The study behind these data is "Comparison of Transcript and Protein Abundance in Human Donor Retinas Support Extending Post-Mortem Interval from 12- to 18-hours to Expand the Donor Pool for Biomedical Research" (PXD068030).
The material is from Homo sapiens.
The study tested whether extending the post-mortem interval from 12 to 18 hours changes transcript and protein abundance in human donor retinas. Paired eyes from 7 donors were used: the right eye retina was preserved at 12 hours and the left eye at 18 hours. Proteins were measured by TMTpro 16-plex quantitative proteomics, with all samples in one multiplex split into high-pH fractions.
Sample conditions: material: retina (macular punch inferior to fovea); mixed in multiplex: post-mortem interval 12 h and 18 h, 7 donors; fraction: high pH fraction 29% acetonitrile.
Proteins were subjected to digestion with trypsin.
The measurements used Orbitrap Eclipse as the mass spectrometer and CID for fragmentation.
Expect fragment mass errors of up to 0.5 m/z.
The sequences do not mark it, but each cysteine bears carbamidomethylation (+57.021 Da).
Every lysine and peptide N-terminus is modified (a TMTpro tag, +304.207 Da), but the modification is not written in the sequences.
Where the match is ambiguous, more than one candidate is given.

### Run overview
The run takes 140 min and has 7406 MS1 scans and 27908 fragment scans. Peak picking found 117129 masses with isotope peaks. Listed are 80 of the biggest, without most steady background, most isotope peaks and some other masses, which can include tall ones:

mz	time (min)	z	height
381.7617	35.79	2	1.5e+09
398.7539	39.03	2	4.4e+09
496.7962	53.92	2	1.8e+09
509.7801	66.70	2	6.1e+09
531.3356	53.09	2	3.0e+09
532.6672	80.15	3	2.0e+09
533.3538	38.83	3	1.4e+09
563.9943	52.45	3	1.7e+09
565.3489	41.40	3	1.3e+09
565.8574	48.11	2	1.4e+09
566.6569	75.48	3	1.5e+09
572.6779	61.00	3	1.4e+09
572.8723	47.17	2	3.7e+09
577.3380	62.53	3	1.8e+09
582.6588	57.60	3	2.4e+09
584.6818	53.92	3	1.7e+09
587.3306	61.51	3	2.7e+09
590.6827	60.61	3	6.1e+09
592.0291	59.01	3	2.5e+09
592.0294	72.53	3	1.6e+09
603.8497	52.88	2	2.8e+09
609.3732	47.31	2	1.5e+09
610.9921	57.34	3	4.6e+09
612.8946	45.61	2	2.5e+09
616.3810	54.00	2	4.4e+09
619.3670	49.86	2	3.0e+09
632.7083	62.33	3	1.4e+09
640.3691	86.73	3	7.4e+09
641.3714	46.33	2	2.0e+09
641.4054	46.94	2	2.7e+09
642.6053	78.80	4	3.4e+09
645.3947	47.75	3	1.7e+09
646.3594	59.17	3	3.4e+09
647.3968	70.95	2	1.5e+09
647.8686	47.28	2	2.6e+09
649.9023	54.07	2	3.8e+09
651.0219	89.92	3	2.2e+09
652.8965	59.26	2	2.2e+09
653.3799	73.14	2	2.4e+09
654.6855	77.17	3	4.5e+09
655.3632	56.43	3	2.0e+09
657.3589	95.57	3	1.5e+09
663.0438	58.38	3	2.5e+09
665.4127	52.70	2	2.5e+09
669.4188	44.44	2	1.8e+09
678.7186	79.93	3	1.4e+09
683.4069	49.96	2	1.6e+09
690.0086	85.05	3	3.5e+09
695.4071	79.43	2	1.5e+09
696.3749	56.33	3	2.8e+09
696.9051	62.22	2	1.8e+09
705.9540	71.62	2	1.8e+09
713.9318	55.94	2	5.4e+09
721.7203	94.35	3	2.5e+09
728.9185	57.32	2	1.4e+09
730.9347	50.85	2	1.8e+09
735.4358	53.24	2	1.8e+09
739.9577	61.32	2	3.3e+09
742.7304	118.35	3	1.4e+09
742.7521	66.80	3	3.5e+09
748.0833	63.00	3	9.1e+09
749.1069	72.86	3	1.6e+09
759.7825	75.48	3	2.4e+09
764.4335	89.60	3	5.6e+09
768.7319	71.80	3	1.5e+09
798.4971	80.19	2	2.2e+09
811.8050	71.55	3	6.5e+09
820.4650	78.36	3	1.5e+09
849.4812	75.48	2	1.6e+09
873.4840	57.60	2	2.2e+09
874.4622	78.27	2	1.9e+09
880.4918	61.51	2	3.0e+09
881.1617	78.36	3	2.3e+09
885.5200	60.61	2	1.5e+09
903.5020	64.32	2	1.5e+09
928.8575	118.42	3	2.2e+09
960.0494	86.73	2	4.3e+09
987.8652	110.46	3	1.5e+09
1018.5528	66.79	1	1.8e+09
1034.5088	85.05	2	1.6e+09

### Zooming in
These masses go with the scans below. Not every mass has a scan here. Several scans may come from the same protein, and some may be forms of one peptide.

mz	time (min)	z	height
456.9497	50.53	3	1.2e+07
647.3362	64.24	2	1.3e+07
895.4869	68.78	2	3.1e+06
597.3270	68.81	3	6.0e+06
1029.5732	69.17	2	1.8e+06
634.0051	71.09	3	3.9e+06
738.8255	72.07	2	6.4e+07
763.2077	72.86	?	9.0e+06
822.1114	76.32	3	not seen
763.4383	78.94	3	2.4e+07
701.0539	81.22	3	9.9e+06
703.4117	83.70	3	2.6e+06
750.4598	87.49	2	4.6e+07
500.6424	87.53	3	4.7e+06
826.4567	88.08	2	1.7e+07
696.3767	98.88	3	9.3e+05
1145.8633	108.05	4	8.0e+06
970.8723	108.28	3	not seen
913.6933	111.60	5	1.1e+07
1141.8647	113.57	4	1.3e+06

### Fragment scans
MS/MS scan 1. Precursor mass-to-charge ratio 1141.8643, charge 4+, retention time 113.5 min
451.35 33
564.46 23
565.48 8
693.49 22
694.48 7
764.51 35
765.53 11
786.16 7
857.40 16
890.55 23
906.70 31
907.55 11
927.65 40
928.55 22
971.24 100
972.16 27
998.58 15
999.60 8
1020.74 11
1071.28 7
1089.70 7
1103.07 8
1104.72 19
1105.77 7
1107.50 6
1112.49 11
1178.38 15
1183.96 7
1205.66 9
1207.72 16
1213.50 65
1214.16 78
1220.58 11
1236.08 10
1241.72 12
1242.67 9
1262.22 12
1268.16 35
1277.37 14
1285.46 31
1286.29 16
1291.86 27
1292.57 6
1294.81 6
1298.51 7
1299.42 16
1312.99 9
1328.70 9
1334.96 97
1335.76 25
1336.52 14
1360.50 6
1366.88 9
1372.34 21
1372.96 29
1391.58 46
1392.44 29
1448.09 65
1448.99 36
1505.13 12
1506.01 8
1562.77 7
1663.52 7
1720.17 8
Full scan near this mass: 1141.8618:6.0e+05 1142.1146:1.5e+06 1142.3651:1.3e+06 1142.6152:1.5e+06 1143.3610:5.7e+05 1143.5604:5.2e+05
Matched peaks: 971.24: b13^2; 1334.96: b20^2; 1448.09: b22^2; 1391.58: b21^2; 927.65: y5; 764.51: y4; 451.35: y1; 906.70: b12^2; 1285.46: b19^2; 564.46: y2; 693.49: y3; 1104.72: b16^2; 1207.72: y27^3; 1178.38: b17^2; 998.58: y6; 1505.13: b23^2; 1241.72: y8; 765.53: y4 isotope; 1236.08: y19^2 or b18^2; 1242.67: y8 isotope; 1205.66: b9; 1312.99: y21^2; 1720.17: b27^2; 999.60: y6 isotope; 565.48: y2 isotope; 694.48: y3 isotope; 1562.77: b24^2; 1292.57: b10
Putative IDs:
1. LAAAQADMESSKEPGLFDVVIINDSLDQAYAELK (prob. 99%)
Protein: Guanylate kinase (GUK1, Q16774)

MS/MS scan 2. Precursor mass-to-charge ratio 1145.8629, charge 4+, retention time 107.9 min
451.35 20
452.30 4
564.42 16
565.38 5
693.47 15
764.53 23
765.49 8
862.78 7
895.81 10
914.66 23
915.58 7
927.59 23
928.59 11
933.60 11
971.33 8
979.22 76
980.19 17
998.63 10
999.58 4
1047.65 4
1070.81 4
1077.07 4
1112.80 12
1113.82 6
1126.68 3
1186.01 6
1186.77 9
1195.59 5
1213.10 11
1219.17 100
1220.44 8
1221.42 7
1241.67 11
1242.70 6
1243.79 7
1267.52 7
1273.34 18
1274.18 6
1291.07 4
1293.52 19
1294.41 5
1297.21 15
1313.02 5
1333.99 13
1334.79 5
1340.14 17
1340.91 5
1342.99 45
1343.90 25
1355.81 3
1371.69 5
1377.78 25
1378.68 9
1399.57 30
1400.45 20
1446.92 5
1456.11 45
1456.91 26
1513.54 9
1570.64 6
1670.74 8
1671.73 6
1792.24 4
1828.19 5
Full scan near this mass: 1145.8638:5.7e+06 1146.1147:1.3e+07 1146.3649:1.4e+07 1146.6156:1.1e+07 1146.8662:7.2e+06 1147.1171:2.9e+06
Compared with scan 1, the neutral mass is about 15.99 Da heavier. Recurring here: that scan's y1, y2, y3, y4, y5, y6, y8 and y21^2. Shifted by that mass, divided by the ion's charge: scan 1's b12^2 to 914.66, b13^2 to 979.22, b16^2 to 1112.80, b17^2 to 1186.01, b19^2 to 1293.52.
Matched peaks: 979.22: b13^2; 1342.99: b20^2; 1456.11: b22^2; 1399.57: b21^2; 914.66: b12^2; 927.59: y5; 764.53: y4; 451.35: y1; 1293.52: b19^2; 564.42: y2; 693.47: y3; 1333.99: b20-18^2; 1112.80: b16^2; 928.59: y5 isotope; 1241.67: y8; 998.63: y6; 765.49: y4 isotope; 1243.79: b18^2; 1570.64: b24^2; 1242.70: y8 isotope; 1186.01: b17^2; 565.38: y2 isotope; 1446.92: b22-18^2; 1313.02: y21^2; 999.58: y6 isotope; 452.30: y1 isotope; 1792.24: b28^2; 1126.68: y7
Putative IDs:
1. LAAAQADM(ox)ESSKEPGLFDVVIINDSLDQAYAELK (prob. 99%)
Protein: Guanylate kinase (GUK1, Q16774)

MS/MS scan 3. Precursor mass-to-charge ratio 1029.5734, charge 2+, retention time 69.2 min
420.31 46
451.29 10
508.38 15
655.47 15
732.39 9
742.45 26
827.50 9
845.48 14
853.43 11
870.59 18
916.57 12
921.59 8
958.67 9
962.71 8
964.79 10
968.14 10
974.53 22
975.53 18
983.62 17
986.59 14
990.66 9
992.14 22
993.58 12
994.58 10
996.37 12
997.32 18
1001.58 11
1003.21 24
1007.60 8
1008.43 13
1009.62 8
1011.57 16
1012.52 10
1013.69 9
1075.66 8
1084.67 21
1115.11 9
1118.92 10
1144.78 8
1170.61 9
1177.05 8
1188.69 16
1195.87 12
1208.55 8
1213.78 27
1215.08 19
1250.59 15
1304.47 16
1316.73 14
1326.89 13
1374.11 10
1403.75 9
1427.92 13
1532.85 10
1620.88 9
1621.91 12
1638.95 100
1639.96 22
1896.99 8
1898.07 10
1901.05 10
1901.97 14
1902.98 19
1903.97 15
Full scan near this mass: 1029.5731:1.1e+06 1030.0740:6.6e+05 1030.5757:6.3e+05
Matched peaks: 1638.95: y12; 420.31: b1; 1213.78: y8; 742.45: y4; 974.53: b6; 1639.96: y12 isotope; 1084.67: y7; 870.59: y5; 983.62: y6; 1188.69: b8; 655.47: y3; 508.38: y2; 845.48: b5; 1316.73: b9; 1326.89: y9; 1427.92: y10; 1621.91: y12-17; 853.43: y5-17; 1532.85: b11-18; 451.29: y1; 732.39: b4; 1620.88: y12-18; 1403.75: b10; 1170.61: b8-18; 827.50: b5-18; 1075.66: b7
Putative IDs:
1. DPNTIETLQSFGK (prob. 99%)
Protein: Presequence protease, mitochondrial (PITRM1, Q5JRX3)

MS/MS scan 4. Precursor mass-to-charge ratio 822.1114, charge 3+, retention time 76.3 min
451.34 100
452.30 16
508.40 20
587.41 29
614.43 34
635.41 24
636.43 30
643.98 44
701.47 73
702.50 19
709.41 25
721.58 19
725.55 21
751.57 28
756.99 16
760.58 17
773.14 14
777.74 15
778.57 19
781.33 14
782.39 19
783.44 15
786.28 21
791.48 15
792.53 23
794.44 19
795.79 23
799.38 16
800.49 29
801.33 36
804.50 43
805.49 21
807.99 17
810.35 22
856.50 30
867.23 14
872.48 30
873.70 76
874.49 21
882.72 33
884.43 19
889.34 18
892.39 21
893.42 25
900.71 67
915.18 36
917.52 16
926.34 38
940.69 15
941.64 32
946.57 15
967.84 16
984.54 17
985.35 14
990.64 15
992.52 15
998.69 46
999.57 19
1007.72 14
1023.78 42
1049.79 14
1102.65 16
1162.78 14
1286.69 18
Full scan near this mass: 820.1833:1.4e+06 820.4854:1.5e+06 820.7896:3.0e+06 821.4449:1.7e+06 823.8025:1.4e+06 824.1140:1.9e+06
Matched peaks: 451.34: y1; 873.70: b13-18^2; 701.47: y3; 998.69: b15-18^2; 643.98: b9^2; 926.34: b14^2; 614.43: y2; 882.72: b13^2; 587.41: b8^2; 725.55: b10^2; 892.39: b5; 508.40: y6^2; 782.39: b11^2; 702.50: y3 isotope; 1286.69: b9; 1102.65: b7; 452.30: y1 isotope; 791.48: b4
Putative IDs:
1. ENDQTPLAIYNSISYK (prob. 95%)
Protein: Tyrosine-protein kinase JAK2 (JAK2, O60674)

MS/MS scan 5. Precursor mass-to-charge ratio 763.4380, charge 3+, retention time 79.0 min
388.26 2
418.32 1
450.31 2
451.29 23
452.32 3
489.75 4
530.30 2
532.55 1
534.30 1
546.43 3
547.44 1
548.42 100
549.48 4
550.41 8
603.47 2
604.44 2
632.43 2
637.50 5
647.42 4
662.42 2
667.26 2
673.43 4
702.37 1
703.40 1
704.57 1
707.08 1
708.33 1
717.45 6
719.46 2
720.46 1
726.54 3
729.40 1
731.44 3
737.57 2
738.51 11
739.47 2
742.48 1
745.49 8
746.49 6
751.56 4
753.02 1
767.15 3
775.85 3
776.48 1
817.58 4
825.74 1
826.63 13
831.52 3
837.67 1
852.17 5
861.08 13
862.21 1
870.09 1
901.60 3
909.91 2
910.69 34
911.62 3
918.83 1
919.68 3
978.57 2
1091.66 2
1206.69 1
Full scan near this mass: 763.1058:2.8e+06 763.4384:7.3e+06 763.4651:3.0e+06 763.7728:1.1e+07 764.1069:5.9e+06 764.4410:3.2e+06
Matched peaks: 910.69: b15-18^2; 451.29: y1; 861.08: b14-18^2; 826.63: b13^2; 738.51: y4; 550.41: y2; 717.45: b11-18^2; 637.50: y3; 817.58: b13-18^2; 775.85: b12^2; 919.68: b15^2; 726.54: b11^2; 452.32: y1 isotope; 831.52: b5; 739.47: y4 isotope
Putative IDs:
1. ALDVQFLDSGTVTSVK (prob. 99%)
Protein: Tudor domain-containing protein 7 (TDRD7, Q8NHU6)

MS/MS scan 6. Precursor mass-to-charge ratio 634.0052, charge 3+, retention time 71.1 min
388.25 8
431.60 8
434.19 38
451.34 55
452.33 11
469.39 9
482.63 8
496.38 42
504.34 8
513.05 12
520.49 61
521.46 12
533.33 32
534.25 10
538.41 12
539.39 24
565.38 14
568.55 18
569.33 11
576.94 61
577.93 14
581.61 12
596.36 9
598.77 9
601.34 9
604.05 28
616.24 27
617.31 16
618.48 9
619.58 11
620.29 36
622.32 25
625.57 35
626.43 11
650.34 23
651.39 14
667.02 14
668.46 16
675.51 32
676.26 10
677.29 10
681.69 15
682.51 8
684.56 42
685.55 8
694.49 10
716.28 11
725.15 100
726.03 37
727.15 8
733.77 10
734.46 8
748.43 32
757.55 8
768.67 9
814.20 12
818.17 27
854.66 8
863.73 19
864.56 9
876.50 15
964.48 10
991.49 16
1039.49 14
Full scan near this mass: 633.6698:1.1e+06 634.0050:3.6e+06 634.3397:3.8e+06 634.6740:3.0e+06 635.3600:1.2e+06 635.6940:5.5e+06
Matched peaks: 725.15: b10-18^2; 576.94: b7^2; 520.49: b6^2; 684.56: b9^2; 434.19: y3; 620.29: y5; 625.57: y10^2; 533.33: y4; 675.51: b9-18^2; 748.43: y6; 650.34: b3; 863.73: b12^2; 876.50: b5; 1039.49: b6; 513.05: y8^2; 814.20: b11^2; 676.26: y11^2; 534.25: y4 isotope; 431.60: y7^2
Putative IDs:
1. MITPEYLQSVCVR (prob. 99%)
Protein: LisH domain-containing protein ARMC9 (ARMC9, Q7Z3E5)

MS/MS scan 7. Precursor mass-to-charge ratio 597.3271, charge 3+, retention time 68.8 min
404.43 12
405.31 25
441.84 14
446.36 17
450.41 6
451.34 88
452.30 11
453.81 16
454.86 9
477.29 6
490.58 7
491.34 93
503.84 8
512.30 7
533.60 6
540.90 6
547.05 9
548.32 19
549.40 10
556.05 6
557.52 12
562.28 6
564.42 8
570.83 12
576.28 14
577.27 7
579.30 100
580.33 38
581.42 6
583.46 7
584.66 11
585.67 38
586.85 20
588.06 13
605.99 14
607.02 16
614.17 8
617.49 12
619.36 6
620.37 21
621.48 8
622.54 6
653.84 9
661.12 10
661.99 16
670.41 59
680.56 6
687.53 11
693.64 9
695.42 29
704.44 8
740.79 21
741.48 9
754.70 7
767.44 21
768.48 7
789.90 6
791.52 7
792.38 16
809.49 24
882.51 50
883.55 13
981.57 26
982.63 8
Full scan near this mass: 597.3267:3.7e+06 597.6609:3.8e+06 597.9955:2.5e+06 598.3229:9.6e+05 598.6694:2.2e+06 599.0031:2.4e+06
Matched peaks: 451.34: y1; 670.41: b9^2; 792.38: b4-18; 605.99: b8^2; 452.30: y1 isotope; 693.64: y3; 791.52: y4-17; 562.28: y2-18
Putative IDs:
1. MWSTATDLEK (prob. 99%)
Protein: High mobility group protein B4 (HMGB4, Q8WW32)

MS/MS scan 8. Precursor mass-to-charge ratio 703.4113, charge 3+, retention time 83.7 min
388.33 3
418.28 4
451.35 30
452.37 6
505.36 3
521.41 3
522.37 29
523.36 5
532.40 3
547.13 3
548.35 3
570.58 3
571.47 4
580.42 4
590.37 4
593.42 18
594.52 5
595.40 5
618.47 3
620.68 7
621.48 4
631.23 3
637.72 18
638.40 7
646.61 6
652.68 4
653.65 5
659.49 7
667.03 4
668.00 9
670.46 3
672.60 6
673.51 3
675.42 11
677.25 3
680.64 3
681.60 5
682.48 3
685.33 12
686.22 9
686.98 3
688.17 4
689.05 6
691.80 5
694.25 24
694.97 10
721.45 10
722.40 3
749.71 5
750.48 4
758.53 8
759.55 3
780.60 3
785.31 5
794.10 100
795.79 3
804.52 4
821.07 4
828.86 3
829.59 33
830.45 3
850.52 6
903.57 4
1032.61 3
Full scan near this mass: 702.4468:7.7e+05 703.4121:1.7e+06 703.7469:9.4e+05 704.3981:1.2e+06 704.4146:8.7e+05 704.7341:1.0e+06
Matched peaks: 794.10: b12^2; 829.59: b13^2; 451.35: y1; 522.37: y2; 694.25: b10^2; 637.72: b9^2; 593.42: y3; 685.33: b10-18^2; 675.42: b4; 721.45: y4; 452.37: y1 isotope; 594.52: y3 isotope; 523.36: y2 isotope; 903.57: b6; 804.52: b5; 1032.61: b7; 618.47: b3; 722.40: y4 isotope
Putative IDs:
1. SLLGEVEQNLQAAK (prob. 99%)
Protein: Periplakin (PPL, O60437)

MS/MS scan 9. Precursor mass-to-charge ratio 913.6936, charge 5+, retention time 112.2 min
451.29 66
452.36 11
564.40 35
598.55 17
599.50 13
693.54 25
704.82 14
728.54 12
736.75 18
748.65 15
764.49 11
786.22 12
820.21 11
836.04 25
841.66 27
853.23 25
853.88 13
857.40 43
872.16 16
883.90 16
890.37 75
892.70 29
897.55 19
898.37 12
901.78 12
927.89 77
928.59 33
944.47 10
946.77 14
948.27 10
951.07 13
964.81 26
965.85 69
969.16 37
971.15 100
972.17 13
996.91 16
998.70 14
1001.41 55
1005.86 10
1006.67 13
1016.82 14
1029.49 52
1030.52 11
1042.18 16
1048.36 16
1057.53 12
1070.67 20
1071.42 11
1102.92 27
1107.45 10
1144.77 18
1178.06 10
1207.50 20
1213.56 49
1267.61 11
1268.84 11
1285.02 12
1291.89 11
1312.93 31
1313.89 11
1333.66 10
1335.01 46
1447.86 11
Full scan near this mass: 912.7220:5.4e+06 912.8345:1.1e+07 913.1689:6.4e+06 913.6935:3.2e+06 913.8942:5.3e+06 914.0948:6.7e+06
The same neutral mass as scan 1, at another charge. The peaks in common include that scan's b22^2, y1, y2, y3, y4, y6, y21^2 and y27^3.
Matched peaks: 971.15: b13^2; 451.29: y1; 1335.01: b20^2; 564.40: y2; 928.59: b7-17; 1312.93: y21^2; 892.70: y13^2; 693.54: y3; 836.04: y12^2; 1207.50: y27^3; 1048.36: b15^2 or y16^2; 998.70: y6; 452.36: y1 isotope; 1447.86: b22^2; 764.49: y4; 1178.06: b17^2
Putative IDs:
1. LAAAQADMESSKEPGLFDVVIINDSLDQAYAELK (prob. 90%)
Protein: Guanylate kinase (GUK1, Q16774)

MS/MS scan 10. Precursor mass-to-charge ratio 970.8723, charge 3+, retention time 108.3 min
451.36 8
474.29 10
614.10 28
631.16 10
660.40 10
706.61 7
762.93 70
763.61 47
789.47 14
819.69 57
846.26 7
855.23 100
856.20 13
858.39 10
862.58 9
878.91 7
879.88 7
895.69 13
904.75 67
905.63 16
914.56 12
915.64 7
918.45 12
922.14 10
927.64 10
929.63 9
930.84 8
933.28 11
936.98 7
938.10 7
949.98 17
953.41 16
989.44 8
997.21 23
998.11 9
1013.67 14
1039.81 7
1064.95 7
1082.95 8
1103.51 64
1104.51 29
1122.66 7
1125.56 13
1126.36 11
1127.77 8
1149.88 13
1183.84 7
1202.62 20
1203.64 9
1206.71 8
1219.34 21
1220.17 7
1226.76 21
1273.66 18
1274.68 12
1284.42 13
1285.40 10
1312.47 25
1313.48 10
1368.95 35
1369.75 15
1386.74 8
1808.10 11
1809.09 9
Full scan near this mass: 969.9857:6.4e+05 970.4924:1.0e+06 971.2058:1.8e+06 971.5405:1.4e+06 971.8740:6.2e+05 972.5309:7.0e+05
Matched peaks: 855.23: b14^2; 762.93: b12^2; 904.75: b15^2; 1103.51: y9; 819.69: b13^2; 1368.95: b23^2; 1104.51: y9 isotope; 614.10: b9^2; 1312.47: b22^2; 997.21: b17^2; 1226.76: b9; 1219.34: b21^2; 1202.62: y10; 1273.66: y11; 949.98: y17^2; 789.47: y6; 1013.67: b7; 895.69: b15-18^2; 1274.68: y11 isotope; 914.56: b6; 918.45: y7; 1808.10: b15; 474.29: y3; 660.40: y5; 1809.09: b15 isotope; 1203.64: y10 isotope; 989.44: y8; 1386.74: y12; 1127.77: b8; 1183.84: b20^2; 706.61: b11^2; 915.64: b6 isotope; 846.26: b14-18^2
Putative IDs:
1. ITPVQAVNVGQLLAVNAEEDAWLR (prob. 99%)
Protein: Tudor domain-containing protein 7 (TDRD7, Q8NHU6)

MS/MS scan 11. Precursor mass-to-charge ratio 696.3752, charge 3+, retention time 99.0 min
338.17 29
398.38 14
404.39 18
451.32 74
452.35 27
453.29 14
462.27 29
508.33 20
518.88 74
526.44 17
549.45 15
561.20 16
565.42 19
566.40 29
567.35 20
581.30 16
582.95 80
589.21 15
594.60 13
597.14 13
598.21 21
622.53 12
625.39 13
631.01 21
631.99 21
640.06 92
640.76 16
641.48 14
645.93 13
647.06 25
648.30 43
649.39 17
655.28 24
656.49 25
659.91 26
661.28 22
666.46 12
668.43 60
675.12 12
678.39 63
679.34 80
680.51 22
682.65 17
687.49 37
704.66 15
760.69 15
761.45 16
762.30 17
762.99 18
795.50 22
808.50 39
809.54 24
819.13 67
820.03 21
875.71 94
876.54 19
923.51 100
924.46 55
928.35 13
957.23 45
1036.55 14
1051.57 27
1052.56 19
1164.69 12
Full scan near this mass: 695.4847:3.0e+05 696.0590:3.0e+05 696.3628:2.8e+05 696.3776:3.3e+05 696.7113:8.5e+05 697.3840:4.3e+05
Matched peaks: 923.51: y7 or b5; 875.71: b12^2; 582.95: y9^2 or b7^2; 451.32: y3; 819.13: b11^2; 957.23: b13^2; 648.30: b3; 808.50: y6; 338.17: y2; 462.27: y7^2 or b5^2; 1051.57: y8; 452.35: y3 isotope; 647.06: y10^2; 809.54: y6 isotope; 795.50: b4; 1052.56: y8 isotope; 526.44: y8^2; 649.39: b3 isotope; 1036.55: b6; 1164.69: y9 or b7
Putative IDs:
1. DLDFQLQDPFLLYR (prob. 99%)
Protein: mRNA-decapping enzyme 1B (DCP1B, Q8IZD4)

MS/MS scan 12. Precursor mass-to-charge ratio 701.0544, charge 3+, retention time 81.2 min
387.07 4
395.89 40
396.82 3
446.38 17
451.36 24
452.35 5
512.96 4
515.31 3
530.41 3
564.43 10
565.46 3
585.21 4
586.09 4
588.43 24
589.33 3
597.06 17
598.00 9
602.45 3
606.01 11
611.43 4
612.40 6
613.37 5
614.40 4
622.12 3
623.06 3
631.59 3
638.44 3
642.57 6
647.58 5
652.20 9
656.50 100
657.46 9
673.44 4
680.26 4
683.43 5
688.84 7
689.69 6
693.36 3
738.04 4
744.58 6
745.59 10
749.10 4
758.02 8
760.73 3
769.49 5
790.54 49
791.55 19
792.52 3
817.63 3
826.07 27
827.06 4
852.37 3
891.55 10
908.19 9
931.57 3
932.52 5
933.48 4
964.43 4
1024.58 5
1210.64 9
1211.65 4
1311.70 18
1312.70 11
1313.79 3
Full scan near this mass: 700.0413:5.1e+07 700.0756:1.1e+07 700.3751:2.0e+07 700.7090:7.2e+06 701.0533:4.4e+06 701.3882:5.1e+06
Matched peaks: 656.50: b8^2; 790.54: y4; 395.89: y4^2; 451.36: y1; 791.55: y4 isotope; 1311.70: b8; 597.06: b7-18^2; 446.38: y5^2; 606.01: b7^2; 1312.70: b8 isotope; 564.43: y2; 891.55: y5; 1210.64: b7; 452.35: y1 isotope; 1024.58: b6; 512.96: b6^2; 1211.65: b7 isotope; 565.46: y2 isotope
Putative IDs:
1. ELFQDSWTPELK (prob. 99%)
Protein: LisH domain-containing protein ARMC9 (ARMC9, Q7Z3E5)

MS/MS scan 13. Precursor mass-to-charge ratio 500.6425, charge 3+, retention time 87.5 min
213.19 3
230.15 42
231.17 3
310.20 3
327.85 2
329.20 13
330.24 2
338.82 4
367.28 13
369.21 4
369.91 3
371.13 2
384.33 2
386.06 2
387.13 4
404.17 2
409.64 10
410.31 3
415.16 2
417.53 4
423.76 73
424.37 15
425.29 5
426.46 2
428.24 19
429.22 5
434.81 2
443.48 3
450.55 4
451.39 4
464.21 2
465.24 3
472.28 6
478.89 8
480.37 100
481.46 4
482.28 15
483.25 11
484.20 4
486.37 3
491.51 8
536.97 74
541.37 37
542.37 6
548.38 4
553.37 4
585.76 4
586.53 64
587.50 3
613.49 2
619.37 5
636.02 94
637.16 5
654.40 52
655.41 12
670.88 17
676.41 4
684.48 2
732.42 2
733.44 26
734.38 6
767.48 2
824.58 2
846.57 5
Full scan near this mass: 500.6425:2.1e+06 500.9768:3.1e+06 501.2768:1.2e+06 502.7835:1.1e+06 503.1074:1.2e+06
Matched peaks: 480.37: b8^2; 636.02: b11^2; 536.97: b9^2; 423.76: b7^2; 586.53: b10^2; 654.40: y6; 230.15: y2; 541.37: y5; 733.44: b6; 428.24: y4; 329.20: y3; 367.28: b6^2; 655.41: y6 isotope; 542.37: y5 isotope; 734.38: b6 isotope; 619.37: b4; 846.57: b7; 429.22: y4 isotope; 548.38: b3; 676.41: b5; 410.31: y4-18; 684.48: b12^2; 767.48: y7; 824.58: y8
Putative IDs:
1. SGVAGGILLVVPN (prob. 99%)
Protein: Glutaminase kidney isoform, mitochondrial (GLS, O94925)

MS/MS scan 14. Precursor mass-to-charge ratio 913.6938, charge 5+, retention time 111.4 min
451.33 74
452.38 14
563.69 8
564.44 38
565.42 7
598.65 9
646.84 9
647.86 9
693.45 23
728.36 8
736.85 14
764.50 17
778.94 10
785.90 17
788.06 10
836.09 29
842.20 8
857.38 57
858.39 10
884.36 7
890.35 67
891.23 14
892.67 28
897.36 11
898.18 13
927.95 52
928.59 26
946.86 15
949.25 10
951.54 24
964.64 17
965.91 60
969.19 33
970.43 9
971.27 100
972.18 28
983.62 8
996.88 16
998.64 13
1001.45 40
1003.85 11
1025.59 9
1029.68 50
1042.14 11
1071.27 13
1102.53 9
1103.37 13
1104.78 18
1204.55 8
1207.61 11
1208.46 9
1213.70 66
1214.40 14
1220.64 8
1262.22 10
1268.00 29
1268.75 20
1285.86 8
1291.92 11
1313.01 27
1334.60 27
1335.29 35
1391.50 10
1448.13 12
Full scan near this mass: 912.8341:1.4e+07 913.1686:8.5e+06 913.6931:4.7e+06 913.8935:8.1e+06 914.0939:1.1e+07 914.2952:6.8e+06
Same precursor as scan 9. The peaks in common include that scan's y2, y3, y4, y6, y12^2, y13^2, y21^2 and y27^3.
Matched peaks: 971.27: b13^2; 451.33: y1; 564.44: y2; 836.09: y12^2; 892.67: y13^2; 1313.01: y21^2; 693.45: y3; 1104.78: b16^2; 764.50: y4; 452.38: y1 isotope; 998.64: y6; 1448.13: b22^2; 1207.61: y27^3; 1391.50: b21^2; 778.94: y11^2; 949.25: y14^2; 563.69: y7^2; 565.42: y2 isotope
Putative IDs:
1. LAAAQADMESSKEPGLFDVVIINDSLDQAYAELK (prob. 90%)
Protein: Guanylate kinase (GUK1, Q16774)

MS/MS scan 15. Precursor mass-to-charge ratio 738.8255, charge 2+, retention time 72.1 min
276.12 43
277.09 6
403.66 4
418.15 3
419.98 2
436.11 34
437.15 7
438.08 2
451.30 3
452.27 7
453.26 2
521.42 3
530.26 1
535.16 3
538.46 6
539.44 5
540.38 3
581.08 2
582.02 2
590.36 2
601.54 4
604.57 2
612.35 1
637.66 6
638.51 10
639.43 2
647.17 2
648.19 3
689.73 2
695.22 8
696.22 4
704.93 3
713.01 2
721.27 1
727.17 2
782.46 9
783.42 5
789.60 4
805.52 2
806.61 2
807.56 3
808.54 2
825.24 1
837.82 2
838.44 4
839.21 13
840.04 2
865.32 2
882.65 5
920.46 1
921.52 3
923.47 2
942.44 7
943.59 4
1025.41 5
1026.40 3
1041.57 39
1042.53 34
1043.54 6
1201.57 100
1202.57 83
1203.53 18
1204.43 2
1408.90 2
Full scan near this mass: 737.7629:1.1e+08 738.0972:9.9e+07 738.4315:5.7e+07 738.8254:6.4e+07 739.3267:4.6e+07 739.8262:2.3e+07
Matched peaks: 1201.57: b7; 1202.57: b7 isotope; 276.12: y2; 1041.57: b6; 436.11: y3; 782.46: b4; 695.22: y5; 437.15: y3 isotope; 942.44: b5; 452.27: b1; 1025.41: y8; 783.42: b4 isotope; 696.22: y5 isotope; 943.59: b5 isotope; 1026.40: y8 isotope; 535.16: y4; 418.15: y3-18; 453.26: b1 isotope; 612.35: b2
Putative IDs:
1. FCGLCVCPC (prob. 99%)
Protein: Synaptosomal-associated protein 25 (SNAP25, P60880)

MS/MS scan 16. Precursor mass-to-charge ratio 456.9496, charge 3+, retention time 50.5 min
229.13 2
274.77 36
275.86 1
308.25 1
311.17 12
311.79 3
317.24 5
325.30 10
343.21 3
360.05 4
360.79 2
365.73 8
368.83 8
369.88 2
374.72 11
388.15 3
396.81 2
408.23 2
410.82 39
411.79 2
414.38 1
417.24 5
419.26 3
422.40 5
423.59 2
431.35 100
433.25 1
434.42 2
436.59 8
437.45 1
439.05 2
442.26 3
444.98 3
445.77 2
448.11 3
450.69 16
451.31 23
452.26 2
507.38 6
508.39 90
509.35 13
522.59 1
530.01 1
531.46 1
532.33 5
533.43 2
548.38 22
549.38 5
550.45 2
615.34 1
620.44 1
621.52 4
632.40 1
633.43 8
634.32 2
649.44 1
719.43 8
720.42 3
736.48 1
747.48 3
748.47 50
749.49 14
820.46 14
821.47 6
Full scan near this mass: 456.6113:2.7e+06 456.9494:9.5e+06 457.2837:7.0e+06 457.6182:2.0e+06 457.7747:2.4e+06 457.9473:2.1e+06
Matched peaks: 431.35: b5^2; 508.39: y2; 748.47: b4; 451.31: y1; 820.46: y5-17; 749.49: b4 isotope; 509.35: y2 isotope; 311.17: y3^2; 374.72: b4^2; 368.83: y4^2; 719.43: y4-17; 365.73: b4-18^2; 633.43: b3; 821.47: y5-17 isotope; 532.33: b2; 621.52: y3; 720.42: y4-17 isotope; 634.32: b3 isotope; 452.26: y1 isotope
Putative IDs:
1. NLTDLGK (prob. 99%)
Protein: Synaptosomal-associated protein 25 (SNAP25, P60880)

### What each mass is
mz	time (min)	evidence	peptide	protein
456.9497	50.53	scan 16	NLTDLGK	SNAP25
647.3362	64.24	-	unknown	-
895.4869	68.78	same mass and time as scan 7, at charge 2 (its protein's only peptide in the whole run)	MWSTATDLEK	HMGB4 (rests on one peptide)
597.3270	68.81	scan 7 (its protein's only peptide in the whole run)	MWSTATDLEK	HMGB4 (rests on one peptide)
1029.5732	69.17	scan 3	DPNTIETLQSFGK	PITRM1
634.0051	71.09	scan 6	MITPEYLQSVCVR	ARMC9
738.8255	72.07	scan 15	FCGLCVCPC	SNAP25
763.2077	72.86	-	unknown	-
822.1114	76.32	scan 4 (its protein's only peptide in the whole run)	ENDQTPLAIYNSISYK	JAK2 (rests on one peptide)
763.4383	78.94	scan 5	ALDVQFLDSGTVTSVK	TDRD7
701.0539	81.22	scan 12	ELFQDSWTPELK	ARMC9
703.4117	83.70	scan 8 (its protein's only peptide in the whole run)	SLLGEVEQNLQAAK	PPL (rests on one peptide)
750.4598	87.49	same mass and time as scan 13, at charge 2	SGVAGGILLVVPN	GLS
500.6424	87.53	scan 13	SGVAGGILLVVPN	GLS
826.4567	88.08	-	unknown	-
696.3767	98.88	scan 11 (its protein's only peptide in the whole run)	DLDFQLQDPFLLYR	DCP1B (rests on one peptide)
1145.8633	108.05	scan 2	LAAAQADM(ox)ESSKEPGLFDVVIINDSLDQAYAELK	GUK1
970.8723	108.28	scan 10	ITPVQAVNVGQLLAVNAEEDAWLR	TDRD7
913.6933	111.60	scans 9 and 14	LAAAQADMESSKEPGLFDVVIINDSLDQAYAELK	GUK1
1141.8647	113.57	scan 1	LAAAQADMESSKEPGLFDVVIINDSLDQAYAELK	GUK1

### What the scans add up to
- Scans 5 and 10: 2 peptides of Tudor domain-containing protein 7 (TDRD7, Q8NHU6). These scans cover residues 508-531 and 731-746 of its 1098 residues.
- Scans 6 and 12: 2 peptides of LisH domain-containing protein ARMC9 (ARMC9, Q7Z3E5). These scans cover residues 165-176 and 260-272 of its 818 residues.
- Scans 15 and 16: 2 peptides of Synaptosomal-associated protein 25 (SNAP25, P60880). These scans cover residues 77-92 of its 206 residues.